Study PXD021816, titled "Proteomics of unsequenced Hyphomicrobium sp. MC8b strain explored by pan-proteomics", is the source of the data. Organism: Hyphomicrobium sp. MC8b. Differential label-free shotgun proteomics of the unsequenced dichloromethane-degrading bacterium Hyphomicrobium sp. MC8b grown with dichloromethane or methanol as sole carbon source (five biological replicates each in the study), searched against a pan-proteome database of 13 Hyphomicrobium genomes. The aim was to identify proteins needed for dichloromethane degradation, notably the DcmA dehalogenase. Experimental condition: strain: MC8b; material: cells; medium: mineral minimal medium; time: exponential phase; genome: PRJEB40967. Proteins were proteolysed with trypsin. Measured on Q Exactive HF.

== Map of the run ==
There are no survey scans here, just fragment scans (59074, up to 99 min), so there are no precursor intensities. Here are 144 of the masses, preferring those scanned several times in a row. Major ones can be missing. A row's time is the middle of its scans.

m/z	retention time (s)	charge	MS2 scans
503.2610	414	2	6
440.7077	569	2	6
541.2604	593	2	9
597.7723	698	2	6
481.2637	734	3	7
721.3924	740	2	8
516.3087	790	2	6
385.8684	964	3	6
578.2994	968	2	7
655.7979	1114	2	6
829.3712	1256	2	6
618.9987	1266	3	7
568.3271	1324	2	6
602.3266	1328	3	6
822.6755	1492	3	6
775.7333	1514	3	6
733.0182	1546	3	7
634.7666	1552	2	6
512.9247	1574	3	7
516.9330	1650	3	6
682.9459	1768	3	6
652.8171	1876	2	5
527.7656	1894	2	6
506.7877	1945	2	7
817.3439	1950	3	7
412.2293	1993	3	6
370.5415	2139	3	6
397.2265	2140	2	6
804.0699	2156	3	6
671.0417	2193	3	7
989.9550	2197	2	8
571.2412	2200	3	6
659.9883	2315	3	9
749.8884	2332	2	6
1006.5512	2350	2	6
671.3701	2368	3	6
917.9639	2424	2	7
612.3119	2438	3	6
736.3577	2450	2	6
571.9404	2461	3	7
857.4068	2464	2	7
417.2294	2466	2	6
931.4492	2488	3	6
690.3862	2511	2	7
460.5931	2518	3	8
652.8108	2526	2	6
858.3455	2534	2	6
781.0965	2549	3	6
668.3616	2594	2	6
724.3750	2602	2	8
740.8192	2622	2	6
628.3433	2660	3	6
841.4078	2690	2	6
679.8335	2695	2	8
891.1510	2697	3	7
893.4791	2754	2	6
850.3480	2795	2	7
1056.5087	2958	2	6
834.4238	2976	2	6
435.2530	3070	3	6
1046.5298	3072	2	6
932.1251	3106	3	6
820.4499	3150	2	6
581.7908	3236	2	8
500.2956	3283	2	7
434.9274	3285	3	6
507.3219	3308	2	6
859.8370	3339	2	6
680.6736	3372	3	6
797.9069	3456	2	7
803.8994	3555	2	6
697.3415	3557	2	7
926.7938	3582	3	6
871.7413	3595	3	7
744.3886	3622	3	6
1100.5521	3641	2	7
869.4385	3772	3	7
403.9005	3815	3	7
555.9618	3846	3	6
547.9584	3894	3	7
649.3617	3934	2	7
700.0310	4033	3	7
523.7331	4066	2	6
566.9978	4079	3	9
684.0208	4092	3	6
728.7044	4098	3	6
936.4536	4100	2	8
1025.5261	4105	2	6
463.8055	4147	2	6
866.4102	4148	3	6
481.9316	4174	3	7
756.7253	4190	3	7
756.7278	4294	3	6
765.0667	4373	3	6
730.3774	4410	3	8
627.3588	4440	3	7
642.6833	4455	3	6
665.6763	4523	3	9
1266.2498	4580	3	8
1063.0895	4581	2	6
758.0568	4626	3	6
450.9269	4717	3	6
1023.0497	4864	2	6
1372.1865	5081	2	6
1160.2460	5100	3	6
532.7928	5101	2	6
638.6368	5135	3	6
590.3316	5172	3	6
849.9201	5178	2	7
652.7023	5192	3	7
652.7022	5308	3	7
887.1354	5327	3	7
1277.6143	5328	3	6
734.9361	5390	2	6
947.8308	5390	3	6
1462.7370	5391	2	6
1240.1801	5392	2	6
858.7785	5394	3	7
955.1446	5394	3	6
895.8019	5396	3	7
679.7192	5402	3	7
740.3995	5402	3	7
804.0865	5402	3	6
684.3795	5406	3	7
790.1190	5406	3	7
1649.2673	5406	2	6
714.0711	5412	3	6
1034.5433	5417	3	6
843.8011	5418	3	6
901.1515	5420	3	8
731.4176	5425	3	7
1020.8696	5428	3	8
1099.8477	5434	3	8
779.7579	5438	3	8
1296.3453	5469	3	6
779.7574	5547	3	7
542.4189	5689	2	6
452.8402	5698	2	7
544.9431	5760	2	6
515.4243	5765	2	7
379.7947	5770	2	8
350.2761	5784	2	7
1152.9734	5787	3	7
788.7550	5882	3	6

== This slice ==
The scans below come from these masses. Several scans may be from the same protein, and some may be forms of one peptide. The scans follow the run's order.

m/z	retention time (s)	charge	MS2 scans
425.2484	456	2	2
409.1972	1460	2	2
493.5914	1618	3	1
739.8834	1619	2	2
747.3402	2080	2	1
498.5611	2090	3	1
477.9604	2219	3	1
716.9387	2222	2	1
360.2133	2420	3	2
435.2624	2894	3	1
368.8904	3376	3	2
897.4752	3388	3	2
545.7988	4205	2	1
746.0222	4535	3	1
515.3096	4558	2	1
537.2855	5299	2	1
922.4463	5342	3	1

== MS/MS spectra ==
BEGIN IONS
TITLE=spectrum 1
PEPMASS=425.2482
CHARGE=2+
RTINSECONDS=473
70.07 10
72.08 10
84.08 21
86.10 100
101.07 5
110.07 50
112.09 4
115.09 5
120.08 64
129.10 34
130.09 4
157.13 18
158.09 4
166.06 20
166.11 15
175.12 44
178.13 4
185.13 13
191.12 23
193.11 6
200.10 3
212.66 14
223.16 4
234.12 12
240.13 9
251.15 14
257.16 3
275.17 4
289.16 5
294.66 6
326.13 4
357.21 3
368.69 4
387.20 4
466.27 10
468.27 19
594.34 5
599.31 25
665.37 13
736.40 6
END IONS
Assigned peaks: 84.08 [K-NH3 immonium], 86.10 [L/I immonium], 101.07 [Q immonium], 112.09 [R-NH3 immonium], 157.13 [a2+], 158.09 [y1-NH3+], 175.12 [y1+], 185.13 [b2+], 289.16 [y4-NH3++], 466.27 [y3+], 594.34 [y4+], 665.37 [y5+], 736.40 [y6+]
Call: IAAQYKR [0.80]; anything else [0.20]
Protein: Patatin (HYPDE_36343, N0BFR2, Hyphomicrobium denitrificans), if the peptide is right

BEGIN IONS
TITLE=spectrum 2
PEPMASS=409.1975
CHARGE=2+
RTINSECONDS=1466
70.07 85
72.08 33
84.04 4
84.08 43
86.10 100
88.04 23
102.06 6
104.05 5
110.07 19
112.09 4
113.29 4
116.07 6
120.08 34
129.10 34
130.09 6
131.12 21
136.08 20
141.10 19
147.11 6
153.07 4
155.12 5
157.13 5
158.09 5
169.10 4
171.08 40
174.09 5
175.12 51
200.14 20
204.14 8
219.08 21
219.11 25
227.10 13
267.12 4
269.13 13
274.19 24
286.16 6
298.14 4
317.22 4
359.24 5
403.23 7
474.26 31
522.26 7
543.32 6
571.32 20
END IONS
Assigned peaks: 70.07 [P immonium], 72.08 [V immonium], 84.04 [E-H2O immonium], 88.04 [a1+], 102.06 [E immonium], 104.05 [M immonium], 112.09 [R-NH3 immonium], 158.09 [y1-NH3+], 175.12 [y1+], 219.08 [a2+], 274.19 [y2+], 286.16 [y5++], 298.14 [internal-PAE], 403.23 [y3+], 474.26 [y4+], 571.32 [y5+]
Call: DMPAEVR [0.85]; anything else [0.15]
Protein: a variant or close relative of DNA polymerase I (polA, A0A1I7NPU7, Hyphomicrobium facile)

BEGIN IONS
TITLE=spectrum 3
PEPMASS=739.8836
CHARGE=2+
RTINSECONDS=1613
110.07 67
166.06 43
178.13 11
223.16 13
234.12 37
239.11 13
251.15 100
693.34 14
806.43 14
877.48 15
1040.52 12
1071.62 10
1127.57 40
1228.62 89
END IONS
Assigned peaks: 110.07 [H immonium], 223.16 [a2+], 239.11 [internal-HT], 251.15 [b2+], 693.34 [y7+], 806.43 [y8+], 877.48 [y9+], 1040.52 [y10+], 1127.57 [y11+], 1228.62 [y12+]
Call: IHTSYALASTTTGR [0.90]
Protein: DNA polymerase I (polA, A0A1I7NPU7, Hyphomicrobium facile)

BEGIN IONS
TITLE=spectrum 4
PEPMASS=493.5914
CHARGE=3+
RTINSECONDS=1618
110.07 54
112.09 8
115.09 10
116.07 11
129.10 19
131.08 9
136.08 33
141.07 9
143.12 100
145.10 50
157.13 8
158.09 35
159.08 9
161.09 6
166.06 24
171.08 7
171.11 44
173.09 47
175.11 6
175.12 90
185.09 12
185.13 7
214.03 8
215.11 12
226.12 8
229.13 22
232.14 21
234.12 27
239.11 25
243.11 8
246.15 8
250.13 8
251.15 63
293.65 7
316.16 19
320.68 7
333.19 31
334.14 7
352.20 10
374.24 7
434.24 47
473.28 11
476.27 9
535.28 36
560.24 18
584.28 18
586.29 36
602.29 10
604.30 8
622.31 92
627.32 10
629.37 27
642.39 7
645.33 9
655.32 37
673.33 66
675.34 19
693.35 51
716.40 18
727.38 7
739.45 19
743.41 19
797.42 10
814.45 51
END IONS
Assigned peaks: 110.07 [H immonium], 112.09 [R-NH3 immonium], 131.08 [internal-AS-CO], 136.08 [Y immonium], 141.07 [internal-AS-H2O], 157.13 [internal-AL-CO], 158.09 [y1-NH3+], 159.08 [internal-AS], 175.12 [y1+], 185.13 [internal-AL], 215.11 [y2-NH3+], 232.14 [y2+], 239.11 [internal-HT], 251.15 [b2+], 316.16 [y3-NH3+], 333.19 [y3+], 352.20 [b3+], 434.24 [y4+], 535.28 [y5+], 584.28 [b5-H2O+], 602.29 [b5+], 604.30 [y6-H2O+], 622.31 [y6+], 645.33 [a6+], 655.32 [b6-H2O+], 673.33 [b6+], 675.34 [y7-H2O+], 693.35 [y7+]
Call: IHTSYALASTTTGR [0.99]
Protein: DNA polymerase I (polA, A0A1I7NPU7, Hyphomicrobium facile)

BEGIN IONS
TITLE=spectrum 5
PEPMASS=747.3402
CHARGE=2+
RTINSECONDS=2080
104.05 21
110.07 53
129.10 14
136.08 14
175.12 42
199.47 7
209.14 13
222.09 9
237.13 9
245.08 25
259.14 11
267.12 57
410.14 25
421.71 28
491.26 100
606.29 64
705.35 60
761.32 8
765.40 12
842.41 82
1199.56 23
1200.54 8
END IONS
Assigned peaks: 104.05 [M immonium], 110.07 [H immonium], 136.08 [Y immonium], 175.12 [y1+], 209.14 [internal-HV-CO], 237.13 [internal-HV], 245.08 [internal-DE], 259.14 [y2-NH3+], 267.12 [a2+], 410.14 [b3+], 421.71 [y8++], 491.26 [y5+], 606.29 [y6+], 705.35 [y7+], 842.41 [y8+], 1199.56 [y11+]
Call: MYDELHVDGGTTR [0.99]
Protein: Patatin (HYPDE_36343, N0BFR2, Hyphomicrobium denitrificans)

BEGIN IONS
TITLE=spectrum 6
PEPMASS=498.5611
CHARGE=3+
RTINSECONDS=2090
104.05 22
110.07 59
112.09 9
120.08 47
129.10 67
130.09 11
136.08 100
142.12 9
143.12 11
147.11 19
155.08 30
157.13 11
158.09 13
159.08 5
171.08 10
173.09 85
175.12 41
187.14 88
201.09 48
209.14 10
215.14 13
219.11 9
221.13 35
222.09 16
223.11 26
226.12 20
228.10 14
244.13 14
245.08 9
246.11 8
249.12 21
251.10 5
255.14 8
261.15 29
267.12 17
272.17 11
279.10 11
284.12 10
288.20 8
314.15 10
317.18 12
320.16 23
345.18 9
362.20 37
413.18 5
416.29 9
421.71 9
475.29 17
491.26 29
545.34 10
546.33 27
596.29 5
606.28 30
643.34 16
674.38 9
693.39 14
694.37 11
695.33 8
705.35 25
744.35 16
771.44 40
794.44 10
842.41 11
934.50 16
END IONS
The same neutral mass as scan 5, in a different charge state and at about the same time. Shared peaks include scan 5's y1+, y5+, y6+, y7+, y8+ and y8++.
Assigned peaks: 104.05 [M immonium], 110.07 [H immonium], 112.09 [R-NH3 immonium], 136.08 [Y immonium], 158.09 [y1-NH3+], 175.12 [y1+], 267.12 [a2+], 421.71 [y8++], 491.26 [y5+], 606.28 [y6+], 705.35 [y7+], 842.41 [y8+]
Call: MYDELHVDGGTTR [0.90]
Protein: Patatin (HYPDE_36343, N0BFR2, Hyphomicrobium denitrificans)

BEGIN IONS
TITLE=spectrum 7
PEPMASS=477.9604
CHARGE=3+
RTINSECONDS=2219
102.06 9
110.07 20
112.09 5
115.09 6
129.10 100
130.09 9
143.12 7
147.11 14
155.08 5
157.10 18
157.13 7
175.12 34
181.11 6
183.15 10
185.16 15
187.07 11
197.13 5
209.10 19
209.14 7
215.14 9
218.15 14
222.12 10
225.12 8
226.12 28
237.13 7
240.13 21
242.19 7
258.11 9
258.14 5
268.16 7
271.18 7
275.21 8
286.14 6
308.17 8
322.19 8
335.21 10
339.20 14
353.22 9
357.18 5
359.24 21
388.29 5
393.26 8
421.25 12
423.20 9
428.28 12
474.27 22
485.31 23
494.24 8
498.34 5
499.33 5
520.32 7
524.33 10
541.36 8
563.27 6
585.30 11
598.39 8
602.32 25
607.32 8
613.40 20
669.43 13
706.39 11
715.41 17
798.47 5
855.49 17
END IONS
Assigned peaks: 110.07 [H immonium], 129.10 [y1-H2O+], 130.09 [y1-NH3+], 147.11 [y1+], 185.16 [a2+], 275.21 [y2+], 388.29 [y3+], 393.26 [a4+], 421.25 [b4+], 498.34 [y4-H2O+], 520.32 [b5+], 613.40 [y5+], 706.39 [b7+]
Call: VLAHVADIPQLKK [0.99]
Protein: DNA polymerase I (polA, A0A1I7NPU7, Hyphomicrobium facile)

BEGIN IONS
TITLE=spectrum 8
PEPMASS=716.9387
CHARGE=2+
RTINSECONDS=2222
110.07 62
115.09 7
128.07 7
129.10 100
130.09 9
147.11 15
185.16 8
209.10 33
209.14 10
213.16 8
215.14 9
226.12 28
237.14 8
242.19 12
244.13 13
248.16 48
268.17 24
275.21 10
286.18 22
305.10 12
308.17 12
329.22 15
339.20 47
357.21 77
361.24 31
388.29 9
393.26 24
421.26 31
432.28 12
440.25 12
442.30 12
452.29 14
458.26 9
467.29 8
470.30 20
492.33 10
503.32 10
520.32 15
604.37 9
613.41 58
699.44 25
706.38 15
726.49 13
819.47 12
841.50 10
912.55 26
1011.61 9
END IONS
Assigned peaks: 110.07 [H immonium], 129.10 [y1-H2O+], 130.09 [y1-NH3+], 147.11 [y1+], 185.16 [a2+], 213.16 [b2+], 275.21 [y2+], 308.17 [internal-AHV], 339.20 [internal-IPQ], 388.29 [y3+], 393.26 [a4+], 421.26 [b4+], 452.29 [internal-IPQL], 492.33 [a5+], 520.32 [b5+], 613.41 [y5+], 706.38 [b7+], 726.49 [y6+], 819.47 [b8+], 841.50 [y7+], 912.55 [y8+], 1011.61 [y9+]
Call: VLAHVADIPQLKK with an M+1 precursor [0.99]
Protein: DNA polymerase I (polA, A0A1I7NPU7, Hyphomicrobium facile)

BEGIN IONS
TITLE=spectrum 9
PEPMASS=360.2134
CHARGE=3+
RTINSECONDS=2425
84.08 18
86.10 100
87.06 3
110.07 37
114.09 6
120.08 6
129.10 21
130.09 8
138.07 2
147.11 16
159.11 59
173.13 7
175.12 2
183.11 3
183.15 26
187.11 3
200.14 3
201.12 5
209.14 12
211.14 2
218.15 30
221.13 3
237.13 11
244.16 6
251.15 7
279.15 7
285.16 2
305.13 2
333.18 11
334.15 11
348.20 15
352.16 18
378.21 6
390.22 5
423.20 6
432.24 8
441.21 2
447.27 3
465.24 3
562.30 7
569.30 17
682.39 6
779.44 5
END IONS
Assigned peaks: 84.08 [K-NH3 immonium], 86.10 [L/I immonium], 110.07 [H immonium], 129.10 [y1-H2O+], 130.09 [y1-NH3+], 147.11 [y1+], 159.11 [internal-SV-CO], 173.13 [a2+], 183.11 [b2-H2O+], 183.15 [internal-PI-CO], 187.11 [internal-SV], 200.14 [y2-H2O+], 201.12 [b2+], 209.14 [internal-HV-CO], 211.14 [internal-PI], 218.15 [y2+], 237.13 [internal-HV], 251.15 [internal-IH], 285.16 [y5++], 333.18 [y3+], 348.20 [internal-PIH], 352.16 [internal-HVD], 390.22 [y7++], 423.20 [internal-HVDA], 432.24 [y4+], 447.27 [internal-VPIH], 465.24 [internal-IHVD], 562.30 [internal-PIHVD], 569.30 [y5+], 682.39 [y6+], 779.44 [y7+]
Call: LSVPIHVDAK [0.99]
Protein: DNA polymerase I (polA, A0A1I7NPU7, Hyphomicrobium facile)

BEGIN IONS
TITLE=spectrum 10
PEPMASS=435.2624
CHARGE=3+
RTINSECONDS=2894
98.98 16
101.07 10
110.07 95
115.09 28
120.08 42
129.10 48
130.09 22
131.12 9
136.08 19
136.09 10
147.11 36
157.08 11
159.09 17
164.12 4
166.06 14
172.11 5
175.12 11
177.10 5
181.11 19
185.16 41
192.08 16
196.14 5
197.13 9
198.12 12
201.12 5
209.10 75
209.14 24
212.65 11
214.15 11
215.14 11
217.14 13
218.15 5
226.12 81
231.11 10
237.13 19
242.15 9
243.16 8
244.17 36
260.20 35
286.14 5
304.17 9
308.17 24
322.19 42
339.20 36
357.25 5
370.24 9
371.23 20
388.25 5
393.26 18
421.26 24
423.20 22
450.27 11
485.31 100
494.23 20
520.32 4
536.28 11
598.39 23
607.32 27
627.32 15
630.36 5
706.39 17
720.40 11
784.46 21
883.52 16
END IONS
Relative to scan 7, the neutral mass is about 128.09 Da lighter. Shared peaks include that scan's b4+, b5+, b7+ and y1+. Moved by the same mass: scan 7's y3+ to 260.20 (y2+ here), y5+ to 485.31 (y4+ here).
Assigned peaks: 101.07 [Q immonium], 110.07 [H immonium], 129.10 [y1-H2O+], 130.09 [y1-NH3+], 147.11 [y1+], 185.16 [a2+], 243.16 [y4++], 260.20 [y2+], 286.14 [internal-VAD], 308.17 [internal-AHV], 322.19 [internal-LAH], 339.20 [internal-IPQ], 370.24 [y3-H2O+], 371.23 [y3-NH3+], 388.25 [y3+], 393.26 [a4+], 421.26 [b4+], 423.20 [internal-HVAD], 485.31 [y4+], 520.32 [b5+], 598.39 [y5+], 706.39 [b7+], 784.46 [y7+], 883.52 [y8+]
Call: VLAHVADIPQLK [0.99]
Protein: DNA polymerase I (polA, A0A1I7NPU7, Hyphomicrobium facile)

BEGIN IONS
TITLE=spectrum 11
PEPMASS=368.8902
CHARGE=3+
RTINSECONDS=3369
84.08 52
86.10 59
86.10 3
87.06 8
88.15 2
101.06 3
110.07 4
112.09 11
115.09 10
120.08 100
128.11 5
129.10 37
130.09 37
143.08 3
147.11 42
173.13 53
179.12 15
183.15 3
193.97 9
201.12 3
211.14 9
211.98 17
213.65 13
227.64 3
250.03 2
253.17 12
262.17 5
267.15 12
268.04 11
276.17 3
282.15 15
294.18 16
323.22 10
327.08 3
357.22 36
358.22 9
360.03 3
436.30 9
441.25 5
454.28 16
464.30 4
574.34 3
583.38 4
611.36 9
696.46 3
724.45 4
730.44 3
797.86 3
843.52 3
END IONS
Assigned peaks: 84.08 [K-NH3 immonium], 86.10 [L/I immonium], 112.09 [R-NH3 immonium], 120.08 [F immonium], 129.10 [y1-H2O+], 130.09 [y1-NH3+], 147.11 [y1+], 173.13 [a2+], 179.12 [b3++], 183.15 [internal-PL-CO], 201.12 [b2+], 211.14 [internal-PL], 227.64 [b4++], 276.17 [b5++], 294.18 [y2+], 357.22 [b3+], 441.25 [y3+], 454.28 [b4+]
Call: SIRPPLFFK [0.99]
Protein: DNA-directed DNA polymerase (SAMN04488557_3235, A0A1I7NSC9, Hyphomicrobium facile)

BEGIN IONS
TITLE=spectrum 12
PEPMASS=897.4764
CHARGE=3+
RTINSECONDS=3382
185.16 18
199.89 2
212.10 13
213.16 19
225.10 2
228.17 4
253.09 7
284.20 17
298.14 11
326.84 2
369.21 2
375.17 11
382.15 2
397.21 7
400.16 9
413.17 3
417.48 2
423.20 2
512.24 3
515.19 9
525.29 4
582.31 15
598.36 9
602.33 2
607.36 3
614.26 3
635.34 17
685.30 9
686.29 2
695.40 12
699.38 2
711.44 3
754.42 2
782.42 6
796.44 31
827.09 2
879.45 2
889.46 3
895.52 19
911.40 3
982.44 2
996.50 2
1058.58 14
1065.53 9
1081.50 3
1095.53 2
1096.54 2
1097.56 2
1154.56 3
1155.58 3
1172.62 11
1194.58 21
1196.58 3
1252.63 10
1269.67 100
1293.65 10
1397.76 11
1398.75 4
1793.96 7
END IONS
Assigned peaks: 185.16 [a2+], 212.10 [internal-PN], 213.16 [b2+], 225.10 [internal-DH-CO], 228.17 [internal-VK], 253.09 [internal-DH], 284.20 [b3+], 298.14 [internal-PAE], 375.17 [internal-PNY], 397.21 [internal-PAEV], 400.16 [internal-DHF], 413.17 [internal-DPAE], 423.20 [internal-AVDH], 515.19 [internal-DHFD], 607.36 [a6+], 635.34 [b6+], 699.38 [y12++], 754.42 [a7+], 782.42 [b7+], 879.45 [b8-H2O+], 889.46 [b16-H2O++], 895.52 [y8+], 1058.58 [y9+], 1065.53 [b10+], 1154.56 [y20++], 1155.58 [y10-NH3+], 1172.62 [y10+], 1194.58 [b11+], 1252.63 [y11-NH3+], 1269.67 [y11+], 1293.65 [b12+], 1397.76 [y12+], 1793.96 [y16+]
Call: VIAVDHFDPAEVKPNYATLGHNIR[+14.0157] [0.80]; anything else [0.20]

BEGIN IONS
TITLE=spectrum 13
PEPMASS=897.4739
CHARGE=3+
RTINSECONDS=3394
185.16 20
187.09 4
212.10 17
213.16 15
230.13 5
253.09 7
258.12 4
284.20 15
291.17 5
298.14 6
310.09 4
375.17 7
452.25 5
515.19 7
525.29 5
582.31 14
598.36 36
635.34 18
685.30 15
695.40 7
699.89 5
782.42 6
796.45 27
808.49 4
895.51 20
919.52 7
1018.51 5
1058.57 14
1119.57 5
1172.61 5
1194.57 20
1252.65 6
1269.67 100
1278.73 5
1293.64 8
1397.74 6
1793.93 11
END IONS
Assigned peaks: 185.16 [a2+], 212.10 [internal-PN], 213.16 [b2+], 253.09 [internal-DH], 284.20 [b3+], 298.14 [internal-PAE], 375.17 [internal-PNY], 635.34 [b6+], 782.42 [b7+], 895.51 [y8+], 1058.57 [y9+], 1172.61 [y10+], 1194.57 [b11+], 1252.65 [y11-NH3+], 1269.67 [y11+], 1293.64 [b12+], 1397.74 [y12+], 1793.93 [y16+]
Call: VIAVDHFDPAEVKPNYATLGHNIR[+14.0157] [0.35]; anything else [0.65]

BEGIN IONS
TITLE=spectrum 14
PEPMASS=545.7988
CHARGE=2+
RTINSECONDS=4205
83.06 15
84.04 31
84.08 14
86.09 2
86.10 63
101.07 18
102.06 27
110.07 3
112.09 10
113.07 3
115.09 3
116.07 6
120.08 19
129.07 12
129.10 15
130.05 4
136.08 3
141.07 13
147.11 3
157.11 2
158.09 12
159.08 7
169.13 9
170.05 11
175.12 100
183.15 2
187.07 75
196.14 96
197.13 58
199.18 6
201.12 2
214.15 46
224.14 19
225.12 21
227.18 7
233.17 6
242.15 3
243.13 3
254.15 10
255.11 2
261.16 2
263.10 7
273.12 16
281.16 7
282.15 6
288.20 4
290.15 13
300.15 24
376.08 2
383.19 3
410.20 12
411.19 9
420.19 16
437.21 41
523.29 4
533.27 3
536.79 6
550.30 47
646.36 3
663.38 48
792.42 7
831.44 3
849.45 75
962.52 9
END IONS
Assigned peaks: 84.04 [E-H2O immonium], 86.10 [L/I immonium], 101.07 [a1+], 102.06 [E immonium], 112.09 [R-NH3 immonium], 120.08 [F immonium], 157.11 [y1-H2O+], 158.09 [y1-NH3+], 159.08 [internal-GE-CO], 175.12 [y1+], 187.07 [internal-GE], 199.18 [internal-LL-CO], 214.15 [a2+], 224.14 [b2-H2O+], 225.12 [b2-NH3+], 227.18 [internal-LL], 233.17 [internal-LF-CO], 242.15 [b2+], 243.13 [internal-EL], 261.16 [internal-LF], 263.10 [internal-FD], 273.12 [y2-NH3+], 281.16 [b3-H2O+], 282.15 [b3-NH3+], 290.15 [y2+], 300.15 [internal-LGE], 410.20 [b4-H2O+], 411.19 [b4-NH3+], 420.19 [y3-NH3+], 437.21 [y3+], 523.29 [b5-H2O+], 533.27 [y4-NH3+], 536.79 [precursor-H2O++], 550.30 [y4+], 646.36 [y5-NH3+], 663.38 [y5+], 792.42 [y6+], 831.44 [y7-H2O+], 849.45 [y7+], 962.52 [y8+]
Call: QLGELLFDR [0.99]
Protein: DNA polymerase I (polA, A0A1I7NPU7, Hyphomicrobium facile)

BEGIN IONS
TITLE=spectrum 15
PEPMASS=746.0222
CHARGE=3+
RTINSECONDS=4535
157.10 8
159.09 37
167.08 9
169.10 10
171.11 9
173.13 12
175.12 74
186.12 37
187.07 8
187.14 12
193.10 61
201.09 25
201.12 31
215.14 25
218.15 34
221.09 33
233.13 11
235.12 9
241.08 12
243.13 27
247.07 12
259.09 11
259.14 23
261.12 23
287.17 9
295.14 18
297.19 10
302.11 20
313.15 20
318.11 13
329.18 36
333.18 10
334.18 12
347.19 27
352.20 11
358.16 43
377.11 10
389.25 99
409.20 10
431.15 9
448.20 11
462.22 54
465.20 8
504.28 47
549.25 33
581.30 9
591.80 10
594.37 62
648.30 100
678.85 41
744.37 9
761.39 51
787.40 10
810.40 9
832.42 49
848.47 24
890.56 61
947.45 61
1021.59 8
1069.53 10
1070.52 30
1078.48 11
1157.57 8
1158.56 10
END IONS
Assigned peaks: 159.09 [W immonium], 169.10 [b2-NH3+], 186.12 [b2+], 201.12 [y2-NH3+], 218.15 [y2+], 287.17 [b3+], 295.14 [internal-PSQ-H2O], 313.15 [internal-PSQ], 318.11 [internal-MDA], 329.18 [y3-H2O+], 347.19 [y3+], 431.15 [internal-WDE], 462.22 [y4+], 581.30 [b6-H2O+], 648.30 [y5+], 761.39 [y6+], 787.40 [b8+], 832.42 [y7+], 947.45 [y8+], 1078.48 [y9+], 1158.56 [b11+]
Call: GKTPSQSTLEEMDALWDEAK [0.99]
Protein: Nucleoside triphosphate pyrophosphohydrolase (mazG, N0B422, Hyphomicrobium denitrificans)

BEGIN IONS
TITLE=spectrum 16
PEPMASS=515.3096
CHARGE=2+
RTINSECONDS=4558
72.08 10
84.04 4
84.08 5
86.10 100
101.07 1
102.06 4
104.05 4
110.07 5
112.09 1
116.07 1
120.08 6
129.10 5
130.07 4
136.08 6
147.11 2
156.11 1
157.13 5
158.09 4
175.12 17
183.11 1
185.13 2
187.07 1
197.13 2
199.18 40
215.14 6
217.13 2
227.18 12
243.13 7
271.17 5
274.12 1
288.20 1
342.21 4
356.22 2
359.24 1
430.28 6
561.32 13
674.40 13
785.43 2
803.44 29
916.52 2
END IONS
Assigned peaks: 84.04 [E-H2O immonium], 86.10 [L/I immonium], 102.06 [E immonium], 104.05 [M immonium], 112.09 [R-NH3 immonium], 157.13 [internal-AL-CO], 158.09 [y1-NH3+], 175.12 [y1+], 185.13 [internal-AL], 199.18 [a2+], 215.14 [internal-IE-CO], 227.18 [b2+], 243.13 [internal-IE], 271.17 [y2-NH3+], 274.12 [internal-MAA], 288.20 [y2+], 342.21 [y3-NH3+], 356.22 [b3+], 359.24 [y3+], 430.28 [y4+], 561.32 [y5+], 674.40 [y6+], 785.43 [y7-H2O+], 803.44 [y7+], 916.52 [y8+]
Call: LIEIMAALR [0.99]
Protein: Nucleoside triphosphate pyrophosphohydrolase (mazG, N0B422, Hyphomicrobium denitrificans)

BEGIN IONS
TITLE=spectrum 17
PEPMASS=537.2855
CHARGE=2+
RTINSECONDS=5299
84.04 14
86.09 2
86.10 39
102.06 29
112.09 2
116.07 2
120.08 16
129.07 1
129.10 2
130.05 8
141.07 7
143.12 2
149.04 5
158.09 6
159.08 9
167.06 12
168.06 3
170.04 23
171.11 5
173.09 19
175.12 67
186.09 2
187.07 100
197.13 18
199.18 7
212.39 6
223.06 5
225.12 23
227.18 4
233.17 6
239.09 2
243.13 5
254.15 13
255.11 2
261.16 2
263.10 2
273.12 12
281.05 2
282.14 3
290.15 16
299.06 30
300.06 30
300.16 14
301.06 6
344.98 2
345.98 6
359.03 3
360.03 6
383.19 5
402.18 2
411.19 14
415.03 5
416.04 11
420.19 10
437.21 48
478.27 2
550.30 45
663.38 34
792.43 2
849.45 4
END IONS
Relative to scan 14, the neutral mass is about 17.03 Da lighter. Recurring here: scan 14's y1+, y2+, y3+, y4+, y5+, y6+ and y7+. Moved by the same mass: scan 14's b2+ to 225.12.
Assigned peaks: 84.04 [a1+], 86.10 [L/I immonium], 102.06 [E immonium], 112.09 [R-NH3 immonium], 120.08 [F immonium], 143.12 [internal-LG-CO], 158.09 [y1-NH3+], 159.08 [internal-GE-CO], 171.11 [internal-LG], 175.12 [y1+], 187.07 [internal-GE], 197.13 [a2+], 199.18 [internal-LL-CO], 225.12 [b2+], 227.18 [internal-LL], 233.17 [internal-LF-CO], 243.13 [internal-EL], 254.15 [a3+], 261.16 [internal-LF], 263.10 [internal-FD], 273.12 [y2-NH3+], 282.14 [b3+], 290.15 [y2+], 300.16 [internal-LGE], 383.19 [a4+], 411.19 [b4+], 420.19 [y3-NH3+], 437.21 [y3+], 550.30 [y4+], 663.38 [y5+], 792.43 [y6+], 849.45 [y7+]
Call: [-17.0265]-QLGELLFDR [0.99]
Protein: DNA polymerase I (polA, A0A1I7NPU7, Hyphomicrobium facile)

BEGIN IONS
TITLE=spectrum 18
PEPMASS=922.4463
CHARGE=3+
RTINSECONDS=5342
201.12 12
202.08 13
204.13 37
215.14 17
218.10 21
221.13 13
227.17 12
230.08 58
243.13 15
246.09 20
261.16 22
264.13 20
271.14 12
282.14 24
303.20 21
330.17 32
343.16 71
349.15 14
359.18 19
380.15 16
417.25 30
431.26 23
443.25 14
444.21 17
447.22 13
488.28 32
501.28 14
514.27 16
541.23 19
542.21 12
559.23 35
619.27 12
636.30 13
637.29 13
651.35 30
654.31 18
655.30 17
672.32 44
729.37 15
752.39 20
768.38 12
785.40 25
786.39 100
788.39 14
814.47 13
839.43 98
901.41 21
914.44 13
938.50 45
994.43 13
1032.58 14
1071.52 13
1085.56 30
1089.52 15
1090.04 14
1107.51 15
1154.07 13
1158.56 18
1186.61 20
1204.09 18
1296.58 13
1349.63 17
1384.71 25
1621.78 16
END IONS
Assigned peaks: nothing assigned
Call: unassigned

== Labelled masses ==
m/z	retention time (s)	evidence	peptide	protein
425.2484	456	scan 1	IAAQYKR (uncertain)	Patatin (N0BFR2), if the peptide is right
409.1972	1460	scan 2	DMPAEVR	a variant or close relative of polA
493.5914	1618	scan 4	IHTSYALASTTTGR	polA
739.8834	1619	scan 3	IHTSYALASTTTGR	polA
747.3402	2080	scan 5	MYDELHVDGGTTR	Patatin (N0BFR2)
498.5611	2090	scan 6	MYDELHVDGGTTR	Patatin (N0BFR2)
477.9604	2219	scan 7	VLAHVADIPQLKK	polA
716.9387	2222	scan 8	VLAHVADIPQLKK with an M+1 precursor	polA
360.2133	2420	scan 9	LSVPIHVDAK	polA
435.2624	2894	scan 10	VLAHVADIPQLK	polA
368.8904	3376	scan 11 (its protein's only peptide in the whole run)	SIRPPLFFK	DNA-directed DNA polymerase (A0A1I7NSC9) (rests on one peptide)
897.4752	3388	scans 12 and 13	VIAVDHFDPAEVKPNYATLGHNIR[+14.0157] (uncertain)	-
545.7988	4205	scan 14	QLGELLFDR	polA
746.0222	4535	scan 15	GKTPSQSTLEEMDALWDEAK	mazG
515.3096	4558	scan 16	LIEIMAALR	mazG
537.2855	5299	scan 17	[-17.0265]-QLGELLFDR	polA
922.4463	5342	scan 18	unknown	-

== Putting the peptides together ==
- Scans 2, 3, 4, 7, 8, 9, 10, 14 and 17: 6 peptides of DNA polymerase I (polA, A0A1I7NPU7, Hyphomicrobium facile) or of its close relatives.
- Scans 15 and 16: 2 peptides of Nucleoside triphosphate pyrophosphohydrolase (mazG, N0B422, Hyphomicrobium denitrificans). These scans cover residues 16-24 and 324-343 of its 354 residues.